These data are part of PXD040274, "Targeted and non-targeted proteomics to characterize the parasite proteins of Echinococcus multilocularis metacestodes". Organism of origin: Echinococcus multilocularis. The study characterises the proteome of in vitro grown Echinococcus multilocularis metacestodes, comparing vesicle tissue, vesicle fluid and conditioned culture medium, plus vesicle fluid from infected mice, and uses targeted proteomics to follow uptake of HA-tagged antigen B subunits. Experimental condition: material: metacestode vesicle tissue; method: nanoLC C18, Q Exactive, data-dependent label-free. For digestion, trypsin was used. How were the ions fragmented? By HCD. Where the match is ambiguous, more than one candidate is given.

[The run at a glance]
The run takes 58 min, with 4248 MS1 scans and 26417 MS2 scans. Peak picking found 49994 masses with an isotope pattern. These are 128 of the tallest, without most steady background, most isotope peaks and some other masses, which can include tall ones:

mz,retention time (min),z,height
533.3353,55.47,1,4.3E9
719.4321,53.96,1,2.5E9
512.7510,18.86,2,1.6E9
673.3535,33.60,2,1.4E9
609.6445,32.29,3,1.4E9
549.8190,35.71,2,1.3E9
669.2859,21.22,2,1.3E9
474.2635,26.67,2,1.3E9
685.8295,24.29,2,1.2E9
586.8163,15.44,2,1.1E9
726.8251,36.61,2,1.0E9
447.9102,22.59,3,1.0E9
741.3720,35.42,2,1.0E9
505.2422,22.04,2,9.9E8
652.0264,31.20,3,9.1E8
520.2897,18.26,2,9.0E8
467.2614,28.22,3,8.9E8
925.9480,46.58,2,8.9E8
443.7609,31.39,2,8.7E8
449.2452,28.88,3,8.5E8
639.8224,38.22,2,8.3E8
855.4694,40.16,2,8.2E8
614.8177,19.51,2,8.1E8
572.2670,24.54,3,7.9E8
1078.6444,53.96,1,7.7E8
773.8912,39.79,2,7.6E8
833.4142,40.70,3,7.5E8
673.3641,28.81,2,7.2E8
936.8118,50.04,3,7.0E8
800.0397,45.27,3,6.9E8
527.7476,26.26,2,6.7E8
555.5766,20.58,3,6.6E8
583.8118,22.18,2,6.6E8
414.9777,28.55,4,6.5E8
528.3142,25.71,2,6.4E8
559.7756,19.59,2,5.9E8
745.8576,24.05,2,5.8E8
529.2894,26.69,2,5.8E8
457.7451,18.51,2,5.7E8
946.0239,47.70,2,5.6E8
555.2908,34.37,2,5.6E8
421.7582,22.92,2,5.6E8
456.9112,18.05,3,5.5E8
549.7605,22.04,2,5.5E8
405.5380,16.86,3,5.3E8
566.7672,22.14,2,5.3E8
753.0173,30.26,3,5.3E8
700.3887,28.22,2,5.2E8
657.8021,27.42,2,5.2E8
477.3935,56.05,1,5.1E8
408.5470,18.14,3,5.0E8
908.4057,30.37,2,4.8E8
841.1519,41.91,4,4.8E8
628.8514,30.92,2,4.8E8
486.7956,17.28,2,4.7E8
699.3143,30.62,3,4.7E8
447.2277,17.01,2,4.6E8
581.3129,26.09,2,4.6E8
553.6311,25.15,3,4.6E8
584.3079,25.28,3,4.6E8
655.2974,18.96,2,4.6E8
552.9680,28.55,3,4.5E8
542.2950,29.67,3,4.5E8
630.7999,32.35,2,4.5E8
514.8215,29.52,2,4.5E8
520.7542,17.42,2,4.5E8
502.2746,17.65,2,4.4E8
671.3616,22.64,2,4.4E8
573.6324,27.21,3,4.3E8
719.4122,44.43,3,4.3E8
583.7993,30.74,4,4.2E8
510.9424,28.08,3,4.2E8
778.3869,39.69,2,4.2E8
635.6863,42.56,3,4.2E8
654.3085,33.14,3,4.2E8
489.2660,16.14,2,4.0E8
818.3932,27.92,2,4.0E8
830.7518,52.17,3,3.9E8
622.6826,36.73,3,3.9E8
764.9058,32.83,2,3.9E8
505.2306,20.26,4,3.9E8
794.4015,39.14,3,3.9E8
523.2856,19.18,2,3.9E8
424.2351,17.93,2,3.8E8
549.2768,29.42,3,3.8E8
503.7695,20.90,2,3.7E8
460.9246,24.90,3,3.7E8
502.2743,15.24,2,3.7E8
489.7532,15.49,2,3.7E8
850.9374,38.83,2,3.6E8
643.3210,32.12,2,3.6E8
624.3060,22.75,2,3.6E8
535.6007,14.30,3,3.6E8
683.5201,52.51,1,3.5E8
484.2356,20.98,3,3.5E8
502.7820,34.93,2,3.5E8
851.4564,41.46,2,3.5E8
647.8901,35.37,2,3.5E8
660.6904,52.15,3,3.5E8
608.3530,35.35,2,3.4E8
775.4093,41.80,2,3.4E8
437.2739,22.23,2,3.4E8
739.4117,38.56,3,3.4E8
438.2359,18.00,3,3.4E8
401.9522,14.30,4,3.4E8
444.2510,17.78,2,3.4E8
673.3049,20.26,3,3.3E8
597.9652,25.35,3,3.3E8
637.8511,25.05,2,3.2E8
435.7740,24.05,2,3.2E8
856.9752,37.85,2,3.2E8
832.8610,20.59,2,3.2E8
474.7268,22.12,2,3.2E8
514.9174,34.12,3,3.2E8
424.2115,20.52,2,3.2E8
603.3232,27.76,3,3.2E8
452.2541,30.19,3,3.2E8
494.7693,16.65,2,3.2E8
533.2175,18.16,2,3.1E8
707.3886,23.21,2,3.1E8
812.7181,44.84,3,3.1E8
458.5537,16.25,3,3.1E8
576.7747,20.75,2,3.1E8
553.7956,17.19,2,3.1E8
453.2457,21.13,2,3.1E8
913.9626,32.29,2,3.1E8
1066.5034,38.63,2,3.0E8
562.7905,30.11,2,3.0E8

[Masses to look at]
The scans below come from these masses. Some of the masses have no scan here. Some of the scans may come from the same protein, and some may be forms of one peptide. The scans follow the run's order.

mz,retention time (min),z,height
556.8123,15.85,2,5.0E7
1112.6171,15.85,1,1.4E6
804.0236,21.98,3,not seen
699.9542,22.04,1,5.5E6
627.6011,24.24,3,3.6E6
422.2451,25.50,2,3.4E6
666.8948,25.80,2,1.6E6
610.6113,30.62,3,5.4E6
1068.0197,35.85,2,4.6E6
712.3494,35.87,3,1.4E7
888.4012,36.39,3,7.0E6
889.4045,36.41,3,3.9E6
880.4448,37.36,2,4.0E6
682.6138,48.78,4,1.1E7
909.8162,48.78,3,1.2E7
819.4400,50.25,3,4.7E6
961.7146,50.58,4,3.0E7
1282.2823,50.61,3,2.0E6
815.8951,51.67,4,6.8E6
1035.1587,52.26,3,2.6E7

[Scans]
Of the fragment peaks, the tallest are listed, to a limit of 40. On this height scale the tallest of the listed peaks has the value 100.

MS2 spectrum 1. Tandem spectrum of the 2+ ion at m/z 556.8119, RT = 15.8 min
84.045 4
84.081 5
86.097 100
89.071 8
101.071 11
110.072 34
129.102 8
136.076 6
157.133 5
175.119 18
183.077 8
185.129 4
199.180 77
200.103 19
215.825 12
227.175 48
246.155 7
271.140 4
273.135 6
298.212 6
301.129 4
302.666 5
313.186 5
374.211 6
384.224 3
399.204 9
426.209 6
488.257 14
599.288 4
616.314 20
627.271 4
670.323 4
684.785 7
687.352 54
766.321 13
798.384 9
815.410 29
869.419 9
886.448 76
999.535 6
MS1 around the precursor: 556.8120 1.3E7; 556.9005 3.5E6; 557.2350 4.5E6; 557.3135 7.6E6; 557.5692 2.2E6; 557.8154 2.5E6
Top hit: ILAQAQNQAR 0.99
What each peak is: 84.045 is Imm-Q-NH3 | 86.097 is Imm-L/I | 101.071 is Imm-Q | 157.133 is internal-LA-CO | 175.119 is y1 | 185.129 is internal-LA | 199.180 is a2 | 200.103 is internal-AQ | 227.175 is b2 | 246.155 is y2 | 271.140 is internal-AQA | 298.212 is b3 | 313.186 is internal-LAQ | 374.211 is y3 | 384.224 is internal-LAQA | 488.257 is y4 | 599.288 is y5-NH3 | 616.314 is y5 | 670.323 is y6-NH3 | 687.352 is y6 | 798.384 is y7-NH3 | 815.410 is y7 | 869.419 is y8-NH3 | 886.448 is y8 | 999.535 is y9

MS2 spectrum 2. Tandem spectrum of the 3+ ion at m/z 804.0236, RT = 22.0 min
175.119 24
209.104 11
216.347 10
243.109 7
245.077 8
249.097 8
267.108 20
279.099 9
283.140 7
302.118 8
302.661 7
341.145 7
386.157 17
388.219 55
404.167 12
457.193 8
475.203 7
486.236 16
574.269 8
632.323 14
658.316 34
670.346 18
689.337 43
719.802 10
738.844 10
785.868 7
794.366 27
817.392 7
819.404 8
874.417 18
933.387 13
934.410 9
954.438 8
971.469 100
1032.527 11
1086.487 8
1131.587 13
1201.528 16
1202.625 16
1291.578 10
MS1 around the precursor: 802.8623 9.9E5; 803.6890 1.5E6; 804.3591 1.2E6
Top hit: SAQNKEC[Carbamidomethyl]DFKDDPGQGPSSWR picked at isotope +1 0.99
What each peak is: 175.119 is y1 | 243.109 is internal-QN | 283.140 is internal-PGQ | 486.236 is y9²⁺ | 632.323 is y5 | 658.316 is b6 | 689.337 is y6 | 719.802 is b12²⁺ | 738.844 is y13²⁺ | 817.392 is y7 | 874.417 is y8 | 933.387 is b8 | 954.438 is y9-NH3 | 971.469 is y9 | 1086.487 is y10 | 1201.528 is y11

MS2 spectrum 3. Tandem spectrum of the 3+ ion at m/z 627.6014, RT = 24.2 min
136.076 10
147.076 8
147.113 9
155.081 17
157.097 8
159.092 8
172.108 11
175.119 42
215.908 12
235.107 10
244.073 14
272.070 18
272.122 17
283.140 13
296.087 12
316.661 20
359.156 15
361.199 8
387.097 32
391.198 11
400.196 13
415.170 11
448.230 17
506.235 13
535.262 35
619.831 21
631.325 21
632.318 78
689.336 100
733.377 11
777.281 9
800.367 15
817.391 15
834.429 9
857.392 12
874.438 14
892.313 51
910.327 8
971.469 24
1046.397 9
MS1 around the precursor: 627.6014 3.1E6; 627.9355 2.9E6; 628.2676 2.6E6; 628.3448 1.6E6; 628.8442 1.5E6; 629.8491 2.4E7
Top hit: EC[Carbamidomethyl]DFKDDPGQGPSSWR 0.99
What each peak is: 155.081 is internal-PG | 159.092 is Imm-W | 175.119 is y1 | 272.070 is b2-H2O | 272.122 is internal-PSS | 283.140 is internal-PGQ | 316.661 is y5²⁺ | 359.156 is internal-KDD | 361.199 is y2 | 387.097 is b3-H2O | 391.198 is internal-DFK | 400.196 is y7-H2O²⁺ | 448.230 is y3 | 535.262 is y4 | 632.318 is y5 | 689.336 is y6 | 777.281 is b6-H2O | 800.367 is y7-NH3 | 817.391 is y7 | 857.392 is y8-NH3 | 892.313 is b7-H2O | 910.327 is b7 | 971.469 is y9 | 1046.397 is b9-H2O

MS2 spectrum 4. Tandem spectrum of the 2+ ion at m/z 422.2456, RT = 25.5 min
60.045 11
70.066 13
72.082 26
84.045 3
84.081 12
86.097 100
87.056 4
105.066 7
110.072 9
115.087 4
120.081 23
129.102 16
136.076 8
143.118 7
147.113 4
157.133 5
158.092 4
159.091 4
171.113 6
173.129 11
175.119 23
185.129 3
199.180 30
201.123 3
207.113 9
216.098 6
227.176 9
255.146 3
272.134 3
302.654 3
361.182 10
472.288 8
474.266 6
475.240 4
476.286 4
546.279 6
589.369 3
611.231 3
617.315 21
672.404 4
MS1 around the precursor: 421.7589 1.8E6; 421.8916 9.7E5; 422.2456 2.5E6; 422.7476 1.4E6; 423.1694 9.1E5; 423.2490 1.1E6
Top hit: LLAAWNR 0.99
What each peak is: 86.097 is Imm-L/I | 87.056 is Imm-N | 157.133 is internal-LA-CO | 158.092 is y1-NH3 | 159.091 is Imm-W | 175.119 is y1 | 185.129 is internal-LA | 199.180 is a2 | 227.176 is b2 | 272.134 is y2-NH3 | 475.240 is y3 | 546.279 is y4 | 617.315 is y5

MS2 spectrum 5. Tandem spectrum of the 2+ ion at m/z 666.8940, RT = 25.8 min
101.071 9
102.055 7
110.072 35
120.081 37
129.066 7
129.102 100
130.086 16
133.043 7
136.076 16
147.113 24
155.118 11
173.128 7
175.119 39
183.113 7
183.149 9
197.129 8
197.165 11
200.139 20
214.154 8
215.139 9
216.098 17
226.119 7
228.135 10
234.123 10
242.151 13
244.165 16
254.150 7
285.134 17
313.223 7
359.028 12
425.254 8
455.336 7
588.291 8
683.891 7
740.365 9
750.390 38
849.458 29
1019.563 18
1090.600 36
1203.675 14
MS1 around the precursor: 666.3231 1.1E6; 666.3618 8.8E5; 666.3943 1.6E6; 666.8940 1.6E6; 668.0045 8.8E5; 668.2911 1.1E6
Top hit: KLAGLVGGYAVQR picked at isotope +1 0.99
What each peak is: 101.071 is Imm-Q | 136.076 is Imm-Y | 175.119 is y1 | 242.151 is internal-LAG | 313.223 is b3 | 750.390 is y7 | 849.458 is y8 | 1019.563 is y10 | 1090.600 is y11 | 1203.675 is y12

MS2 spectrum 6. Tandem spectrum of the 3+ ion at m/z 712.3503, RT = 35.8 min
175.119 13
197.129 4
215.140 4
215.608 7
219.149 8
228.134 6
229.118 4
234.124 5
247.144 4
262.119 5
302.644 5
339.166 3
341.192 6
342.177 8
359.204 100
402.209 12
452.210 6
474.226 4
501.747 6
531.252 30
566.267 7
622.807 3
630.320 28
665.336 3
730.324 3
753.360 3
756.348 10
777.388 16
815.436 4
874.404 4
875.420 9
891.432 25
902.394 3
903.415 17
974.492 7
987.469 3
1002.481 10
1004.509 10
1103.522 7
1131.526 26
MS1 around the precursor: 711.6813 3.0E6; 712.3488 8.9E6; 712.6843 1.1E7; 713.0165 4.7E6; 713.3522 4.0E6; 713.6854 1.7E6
Top hit: GSTRPPC[Carbamidomethyl]FVEINFVGDPSR 0.99
What each peak is: 175.119 is y1 | 219.149 is internal-FV-CO | 228.134 is internal-IN | 229.118 is internal-VE | 234.124 is internal-NF-CO | 247.144 is internal-FV | 262.119 is internal-NF | 341.192 is y3-H2O | 342.177 is y3-NH3 | 359.204 is y3 | 402.209 is b4 | 452.210 is b8²⁺ | 474.226 is y4 | 501.747 is b9²⁺ | 531.252 is y5 | 566.267 is b10²⁺ | 622.807 is b11²⁺ | 630.320 is y6 | 730.324 is internal-PPC[Carbamidomethyl]FVE | 753.360 is b13²⁺ | 756.348 is b7 | 777.388 is y7 | 874.404 is y8-NH3 | 875.420 is a8 | 891.432 is y8 | 903.415 is b8 | 974.492 is a9 | 1002.481 is b9 | 1004.509 is y9 | 1103.522 is a10 | 1131.526 is b10

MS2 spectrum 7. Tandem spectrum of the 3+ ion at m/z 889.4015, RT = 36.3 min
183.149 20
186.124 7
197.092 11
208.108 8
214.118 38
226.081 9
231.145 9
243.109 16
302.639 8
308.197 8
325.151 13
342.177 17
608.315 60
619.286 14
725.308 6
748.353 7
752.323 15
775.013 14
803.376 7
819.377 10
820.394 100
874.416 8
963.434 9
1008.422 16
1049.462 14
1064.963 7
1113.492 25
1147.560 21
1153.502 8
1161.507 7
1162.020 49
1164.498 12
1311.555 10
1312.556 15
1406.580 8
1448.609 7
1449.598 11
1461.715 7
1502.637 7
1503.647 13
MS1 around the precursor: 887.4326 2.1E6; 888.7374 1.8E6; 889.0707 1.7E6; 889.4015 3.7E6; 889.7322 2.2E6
Top hit: VNQPPISC[Carbamidomethyl]FTAHFDN[Deamidated]DPDGFQTR picked at isotope +2 0.80 or VNQPPISC[Carbamidomethyl]FTAHFDNDPDGFQTR picked at isotope +3 0.10
The 1 Da shift has two readings: isotope or deamidation.
What each peak is (first sequence): 186.124 is a2 | 197.092 is b2-NH3 | 214.118 is b2 | 243.109 is internal-NQ | 308.197 is internal-PPI | 325.151 is b3-NH3 | 342.177 is b3 | 608.315 is y5 | 725.308 is y12²⁺ | 752.323 is y13-NH3²⁺ | 775.013 is y20³⁺ | 803.376 is y7-NH3 | 820.394 is y7 | 1008.422 is y17²⁺ | 1064.963 is y18²⁺ | 1113.492 is y19²⁺ | 1153.502 is y20-NH3²⁺ | 1162.020 is y20²⁺ | 1312.556 is y11 | 1449.598 is y12 | 1502.637 is y13-H2O | 1503.647 is y13-H2O isotope

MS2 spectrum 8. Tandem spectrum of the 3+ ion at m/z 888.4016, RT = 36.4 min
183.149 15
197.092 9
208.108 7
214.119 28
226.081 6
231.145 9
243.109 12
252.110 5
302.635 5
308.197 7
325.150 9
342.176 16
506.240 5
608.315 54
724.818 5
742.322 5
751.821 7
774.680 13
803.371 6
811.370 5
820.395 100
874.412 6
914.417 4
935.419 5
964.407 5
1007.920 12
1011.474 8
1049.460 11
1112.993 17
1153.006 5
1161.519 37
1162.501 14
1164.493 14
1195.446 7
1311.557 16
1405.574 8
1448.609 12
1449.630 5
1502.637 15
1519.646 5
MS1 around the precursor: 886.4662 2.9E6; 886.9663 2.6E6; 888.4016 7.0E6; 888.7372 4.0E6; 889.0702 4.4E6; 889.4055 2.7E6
Top hit: VNQPPISC[Carbamidomethyl]FTAHFDNDPDGFQTR 0.99
What each peak is: 197.092 is b2-NH3 | 214.119 is b2 | 243.109 is internal-NQ | 308.197 is internal-PPI | 325.150 is b3-NH3 | 342.176 is b3 | 608.315 is y5 | 724.818 is y12²⁺ | 751.821 is y13-NH3²⁺ | 774.680 is y20³⁺ | 803.371 is y7-NH3 | 820.395 is y7 | 935.419 is y8 | 964.407 is y16²⁺ | 1007.920 is y17²⁺ | 1049.460 is y9 | 1112.993 is y19²⁺ | 1153.006 is y20-NH3²⁺ | 1161.519 is y20²⁺ | 1164.493 is y10 | 1311.557 is y11 | 1448.609 is y12 | 1502.637 is y13-NH3 | 1519.646 is y13

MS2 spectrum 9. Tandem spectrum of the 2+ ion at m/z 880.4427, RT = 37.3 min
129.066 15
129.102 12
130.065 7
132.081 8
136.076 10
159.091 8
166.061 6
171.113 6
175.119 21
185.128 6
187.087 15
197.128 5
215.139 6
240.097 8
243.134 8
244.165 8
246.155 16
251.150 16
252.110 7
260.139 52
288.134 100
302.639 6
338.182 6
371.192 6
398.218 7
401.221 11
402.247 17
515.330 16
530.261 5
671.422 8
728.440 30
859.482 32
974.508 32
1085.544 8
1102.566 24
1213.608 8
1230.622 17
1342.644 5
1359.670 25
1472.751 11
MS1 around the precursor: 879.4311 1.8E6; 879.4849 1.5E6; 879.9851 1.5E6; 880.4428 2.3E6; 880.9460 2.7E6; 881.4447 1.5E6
Top hit: TWIEQQDMGGVLGVAR 0.99
What each peak is: 159.091 is Imm-W | 171.113 is internal-LG | 175.119 is y1 | 215.139 is internal-IE-CO | 243.134 is internal-IE | 246.155 is y2 | 260.139 is a2 | 288.134 is b2 | 371.192 is internal-IEQ | 401.221 is b3 | 402.247 is y4 | 515.330 is y5 | 530.261 is b4 | 671.422 is y7 | 728.440 is y8 | 859.482 is y9 | 974.508 is y10 | 1085.544 is y11-NH3 | 1102.566 is y11 | 1213.608 is y12-NH3 | 1230.622 is y12 | 1342.644 is y13-NH3 | 1359.670 is y13 | 1472.751 is y14

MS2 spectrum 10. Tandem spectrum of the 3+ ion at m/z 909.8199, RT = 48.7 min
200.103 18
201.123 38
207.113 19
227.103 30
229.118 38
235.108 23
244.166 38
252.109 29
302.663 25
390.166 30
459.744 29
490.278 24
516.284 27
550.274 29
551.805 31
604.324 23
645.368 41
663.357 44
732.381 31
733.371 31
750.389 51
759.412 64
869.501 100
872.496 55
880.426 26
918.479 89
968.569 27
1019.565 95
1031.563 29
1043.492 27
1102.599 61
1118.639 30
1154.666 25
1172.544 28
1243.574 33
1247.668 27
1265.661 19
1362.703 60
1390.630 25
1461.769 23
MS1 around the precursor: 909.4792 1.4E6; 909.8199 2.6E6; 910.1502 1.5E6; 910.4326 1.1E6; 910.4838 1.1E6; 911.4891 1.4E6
Top hit: HNQGLLSPAIAYVDEVFLNGGIKDR picked at isotope +1 0.90
What each peak is: 201.123 is internal-LS | 207.113 is internal-AY-CO | 229.118 is internal-EV | 235.108 is internal-AY | 252.109 is b2 | 459.744 is b9²⁺ | 516.284 is b10²⁺ | 550.274 is b5 | 551.805 is b11²⁺ | 645.368 is y6 | 663.357 is b6 | 732.381 is b7-H2O | 750.389 is b7 | 759.412 is y7 | 872.496 is y8 | 918.479 is b9 | 1019.565 is y9 | 1031.563 is b10 | 1102.599 is b11 | 1118.639 is y10 | 1247.668 is y11 | 1265.661 is b12 | 1362.703 is y12 | 1461.769 is y13

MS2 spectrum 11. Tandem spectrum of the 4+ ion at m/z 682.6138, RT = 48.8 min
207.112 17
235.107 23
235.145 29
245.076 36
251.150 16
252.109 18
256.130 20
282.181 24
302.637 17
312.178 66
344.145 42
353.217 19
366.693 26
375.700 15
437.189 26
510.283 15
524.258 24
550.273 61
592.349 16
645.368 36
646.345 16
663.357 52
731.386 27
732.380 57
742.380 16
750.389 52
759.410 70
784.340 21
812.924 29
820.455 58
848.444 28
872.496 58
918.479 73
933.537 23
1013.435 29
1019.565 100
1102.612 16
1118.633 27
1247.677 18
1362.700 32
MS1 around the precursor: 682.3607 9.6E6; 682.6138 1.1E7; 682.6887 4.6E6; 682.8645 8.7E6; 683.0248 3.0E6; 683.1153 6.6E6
Top hit: HNQGLLSPAIAYVDEVFLNGGIKDR picked at isotope +1 0.99
What each peak is: 207.112 is internal-AY-CO | 235.107 is internal-AY | 245.076 is internal-DE | 252.109 is b2 | 256.130 is internal-SPA | 282.181 is internal-PAI | 344.145 is internal-VDE | 353.217 is internal-PAIA | 366.693 is b7-H2O²⁺ | 375.700 is b7²⁺ | 437.189 is b4 | 510.283 is y9²⁺ | 550.273 is b5 | 645.368 is y6 | 663.357 is b6 | 731.386 is y13²⁺ | 732.380 is b7-H2O | 742.380 is y7-NH3 | 750.389 is b7 | 759.410 is y7 | 812.924 is y14²⁺ | 848.444 is y15²⁺ | 872.496 is y8 | 918.479 is b9 | 1019.565 is y9 | 1118.633 is y10 | 1247.677 is y11 | 1362.700 is y12

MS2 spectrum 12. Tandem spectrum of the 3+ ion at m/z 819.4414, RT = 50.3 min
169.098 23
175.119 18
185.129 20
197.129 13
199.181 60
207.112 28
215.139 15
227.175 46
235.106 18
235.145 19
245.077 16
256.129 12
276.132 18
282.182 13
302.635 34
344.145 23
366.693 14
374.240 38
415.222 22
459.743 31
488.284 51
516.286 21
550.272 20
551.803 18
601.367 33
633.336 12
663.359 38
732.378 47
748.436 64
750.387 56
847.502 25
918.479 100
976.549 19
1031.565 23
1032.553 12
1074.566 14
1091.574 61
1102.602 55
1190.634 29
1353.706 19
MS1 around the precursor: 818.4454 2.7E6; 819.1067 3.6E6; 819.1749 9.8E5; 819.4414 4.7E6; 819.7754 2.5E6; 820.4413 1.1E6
Top hit: HNQGLLSPAIAYVDEVFLNGGIK picked at isotope +1 0.99
What each peak is: 169.098 is internal-PA | 185.129 is internal-AI | 199.181 is internal-LL-CO | 207.112 is internal-AY-CO | 227.175 is internal-LL | 235.106 is internal-AY | 245.077 is internal-DE | 256.129 is internal-SPA | 282.182 is internal-PAI | 344.145 is internal-VDE | 366.693 is b7-H2O²⁺ | 374.240 is y4 | 415.222 is b8-H2O²⁺ | 459.743 is b9²⁺ | 488.284 is y5 | 516.286 is b10²⁺ | 550.272 is b5 | 551.803 is b11²⁺ | 601.367 is y6 | 633.336 is b12²⁺ | 663.359 is b6 | 732.378 is b7-H2O | 748.436 is y7 | 750.387 is b7 | 847.502 is y8 | 918.479 is b9 | 976.549 is y9 | 1031.565 is b10 | 1091.574 is y10 | 1102.602 is b11 | 1190.634 is y11 | 1353.706 is y12

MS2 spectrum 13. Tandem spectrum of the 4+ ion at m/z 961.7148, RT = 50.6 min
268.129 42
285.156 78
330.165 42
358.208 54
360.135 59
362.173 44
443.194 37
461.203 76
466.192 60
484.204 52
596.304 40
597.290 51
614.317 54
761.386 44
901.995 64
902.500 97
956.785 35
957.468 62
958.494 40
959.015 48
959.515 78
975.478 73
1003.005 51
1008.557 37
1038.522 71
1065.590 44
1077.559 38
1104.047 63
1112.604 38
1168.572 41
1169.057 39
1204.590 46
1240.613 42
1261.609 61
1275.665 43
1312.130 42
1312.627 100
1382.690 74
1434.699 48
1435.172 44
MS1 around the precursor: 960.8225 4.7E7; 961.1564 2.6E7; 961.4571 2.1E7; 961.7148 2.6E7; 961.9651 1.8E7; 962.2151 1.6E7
Top hit: QGVSEIFVDPFTDAEMAAETAHLAAYSFDELKNPK picked at isotope +2 0.90
What each peak is: 268.129 is b3-NH3 | 285.156 is b3 | 330.165 is internal-SEI | 358.208 is y3 | 362.173 is internal-FVD | 461.203 is internal-DPFT | 484.204 is b5-NH3 | 596.304 is b6-H2O | 597.290 is b6-NH3 | 614.317 is b6 | 761.386 is b7 | 957.468 is b9-H2O | 958.494 is y17-H2O²⁺ | 975.478 is b9 | 1003.005 is y18²⁺ | 1038.522 is y19²⁺ | 1077.559 is y9 | 1104.047 is y20²⁺ | 1168.572 is y21²⁺ | 1240.613 is y10 | 1261.609 is y23²⁺ | 1312.130 is y24²⁺ | 1312.627 is y24²⁺ isotope | 1382.690 is y12

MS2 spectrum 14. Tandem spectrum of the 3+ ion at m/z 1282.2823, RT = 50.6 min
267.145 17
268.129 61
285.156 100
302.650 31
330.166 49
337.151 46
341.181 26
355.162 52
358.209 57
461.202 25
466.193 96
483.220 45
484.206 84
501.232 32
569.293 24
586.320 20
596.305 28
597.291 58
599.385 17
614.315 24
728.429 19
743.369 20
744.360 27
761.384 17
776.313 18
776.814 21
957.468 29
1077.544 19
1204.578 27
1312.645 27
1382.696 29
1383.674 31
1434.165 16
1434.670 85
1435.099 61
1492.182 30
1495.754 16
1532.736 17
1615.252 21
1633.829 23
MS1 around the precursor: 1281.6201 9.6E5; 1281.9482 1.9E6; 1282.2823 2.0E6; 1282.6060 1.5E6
Top hit: QGVSEIFVDPFTDAEMAAETAHLAAYSFDELKNPK picked at isotope +3 0.70 or QGVSEIFVDPFTDAEMAAETAHLAAYSFDELKN[Deamidated]PK picked at isotope +2 0.20
The 1 Da shift has two readings: isotope or deamidation.
What each peak is (first sequence): 267.145 is b3-H2O | 268.129 is b3-NH3 | 285.156 is b3 | 330.166 is internal-SEI | 341.181 is y3-NH3 | 355.162 is b4-NH3 | 358.209 is y3 | 461.202 is internal-DPFT | 483.220 is b5-H2O | 484.206 is b5-NH3 | 501.232 is b5 | 586.320 is a6 | 596.305 is b6-H2O | 597.291 is b6-NH3 | 599.385 is y5 | 614.315 is b6 | 728.429 is y6 | 743.369 is b7-H2O | 744.360 is b7-NH3 | 761.384 is b7 | 957.468 is b9-H2O | 1382.696 is y12 | 1434.165 is y26²⁺ | 1434.670 is y26²⁺ isotope

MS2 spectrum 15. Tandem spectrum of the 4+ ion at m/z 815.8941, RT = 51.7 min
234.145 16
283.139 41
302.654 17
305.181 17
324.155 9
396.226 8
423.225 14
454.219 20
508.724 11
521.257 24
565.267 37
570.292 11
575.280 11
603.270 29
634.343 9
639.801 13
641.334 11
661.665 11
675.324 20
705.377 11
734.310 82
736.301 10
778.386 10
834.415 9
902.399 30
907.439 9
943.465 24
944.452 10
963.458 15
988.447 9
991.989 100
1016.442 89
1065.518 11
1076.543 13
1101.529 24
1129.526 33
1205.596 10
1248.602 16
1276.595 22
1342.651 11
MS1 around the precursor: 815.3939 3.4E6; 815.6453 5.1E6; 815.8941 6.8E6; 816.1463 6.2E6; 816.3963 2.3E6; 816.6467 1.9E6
Top hit: RWMEMPANLFPPEVFAHEIEEALSEASK picked at isotope +2 0.99
What each peak is: 234.145 is y2 | 283.139 is internal-PAN | 305.181 is y3 | 324.155 is internal-PPE | 396.226 is internal-PANL | 423.225 is internal-PPEV | 508.724 is b8²⁺ | 521.257 is y5 | 565.267 is b9²⁺ | 570.292 is internal-PPEVF | 603.270 is b4 | 634.343 is y6 | 661.665 is y18³⁺ | 705.377 is y7 | 734.310 is b5 | 834.415 is y8 | 902.399 is b7 | 943.465 is y17²⁺ | 963.458 is y9 | 988.447 is a8 | 991.989 is y18²⁺ | 1016.442 is b8 | 1065.518 is y19²⁺ | 1076.543 is y10 | 1101.529 is a9 | 1129.526 is b9 | 1205.596 is y11 | 1248.602 is a10 | 1276.595 is b10 | 1342.651 is y12

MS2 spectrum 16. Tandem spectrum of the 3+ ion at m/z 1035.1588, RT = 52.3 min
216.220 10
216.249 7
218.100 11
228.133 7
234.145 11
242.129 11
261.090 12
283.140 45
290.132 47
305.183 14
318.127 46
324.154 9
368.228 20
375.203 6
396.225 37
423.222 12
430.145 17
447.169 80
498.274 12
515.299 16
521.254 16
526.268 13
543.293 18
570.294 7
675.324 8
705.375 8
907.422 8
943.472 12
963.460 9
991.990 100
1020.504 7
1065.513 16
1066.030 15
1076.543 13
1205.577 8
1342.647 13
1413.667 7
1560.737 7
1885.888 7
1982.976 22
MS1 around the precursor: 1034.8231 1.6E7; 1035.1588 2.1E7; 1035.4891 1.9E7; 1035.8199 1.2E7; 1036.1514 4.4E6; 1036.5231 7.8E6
Top hit: WMEMPANLFPPEVFAHEIEEALSEASK picked at isotope +1 0.98
What each peak is: 228.133 is internal-NL | 234.145 is y2 | 261.090 is internal-ME | 283.140 is internal-PAN | 290.132 is a2 | 305.183 is y3 | 318.127 is b2 | 324.154 is internal-PPE | 375.203 is internal-NLF | 396.225 is internal-PANL | 423.222 is internal-PPEV | 447.169 is b3 | 521.254 is y5 | 543.293 is internal-PANLF | 570.294 is internal-PPEVF | 705.375 is y7 | 943.472 is y17²⁺ | 963.460 is y9 | 991.990 is y18²⁺ | 1065.513 is y19²⁺ | 1076.543 is y10 | 1205.577 is y11 | 1342.647 is y12 | 1413.667 is y13 | 1560.737 is y14 | 1885.888 is y17 | 1982.976 is y18

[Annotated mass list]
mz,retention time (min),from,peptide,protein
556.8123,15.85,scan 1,ILAQAQNQAR,Leucine aminopeptidase protein (A0A068YN75)
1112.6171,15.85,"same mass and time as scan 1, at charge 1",ILAQAQNQAR,Leucine aminopeptidase protein (A0A068YN75)
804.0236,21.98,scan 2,SAQNKEC[Carbamidomethyl]DFKDDPGQGPSSWR picked at isotope +1,Leucine aminopeptidase protein (A0A068YN75)
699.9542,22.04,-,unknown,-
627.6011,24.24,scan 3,EC[Carbamidomethyl]DFKDDPGQGPSSWR,Leucine aminopeptidase protein (A0A068YN75)
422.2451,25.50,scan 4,LLAAWNR,Leucine aminopeptidase protein (A0A068YN75)
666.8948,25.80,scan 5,KLAGLVGGYAVQR picked at isotope +1,Leucine aminopeptidase protein (A0A068YN75)
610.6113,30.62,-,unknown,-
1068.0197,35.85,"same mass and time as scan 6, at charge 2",GSTRPPC[Carbamidomethyl]FVEINFVGDPSR,Leucine aminopeptidase protein (A0A068YN75)
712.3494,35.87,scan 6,GSTRPPC[Carbamidomethyl]FVEINFVGDPSR,Leucine aminopeptidase protein (A0A068YN75)
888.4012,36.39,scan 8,VNQPPISC[Carbamidomethyl]FTAHFDNDPDGFQTR,Leucine aminopeptidase protein (A0A068YN75)
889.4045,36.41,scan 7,VNQPPISC[Carbamidomethyl]FTAHFDN[Deamidated]DPDGFQTR picked at isotope +2 (uncertain),Leucine aminopeptidase protein (A0A068YN75)
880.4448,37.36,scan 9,TWIEQQDMGGVLGVAR,Leucine aminopeptidase protein (A0A068YN75)
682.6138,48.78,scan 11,HNQGLLSPAIAYVDEVFLNGGIKDR picked at isotope +1,Leucine aminopeptidase protein (A0A068YN75)
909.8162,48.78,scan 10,HNQGLLSPAIAYVDEVFLNGGIKDR picked at isotope +1,Leucine aminopeptidase protein (A0A068YN75)
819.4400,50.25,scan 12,HNQGLLSPAIAYVDEVFLNGGIK picked at isotope +1,Leucine aminopeptidase protein (A0A068YN75)
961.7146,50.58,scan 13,QGVSEIFVDPFTDAEMAAETAHLAAYSFDELKNPK picked at isotope +2,Leucine aminopeptidase protein (A0A068YN75)
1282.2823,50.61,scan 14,QGVSEIFVDPFTDAEMAAETAHLAAYSFDELKNPK picked at isotope +3 (uncertain),Leucine aminopeptidase protein (A0A068YN75)
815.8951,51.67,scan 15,RWMEMPANLFPPEVFAHEIEEALSEASK picked at isotope +2,Leucine aminopeptidase protein (A0A068YN75)
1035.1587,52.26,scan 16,WMEMPANLFPPEVFAHEIEEALSEASK picked at isotope +1,Leucine aminopeptidase protein (A0A068YN75)

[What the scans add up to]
- Scans 1, 2, 3, 4, 5, 6, 7, 8, 9, 10, 11, 12, 13, 14, 15 and 16: 13 peptides of Leucine aminopeptidase protein (EmuJ_001133600, A0A068YN75). These scans cover residues 39-76, 111-131, 152-186, 189-211, 214-220, 223-260 and 276-310 of its 607 residues.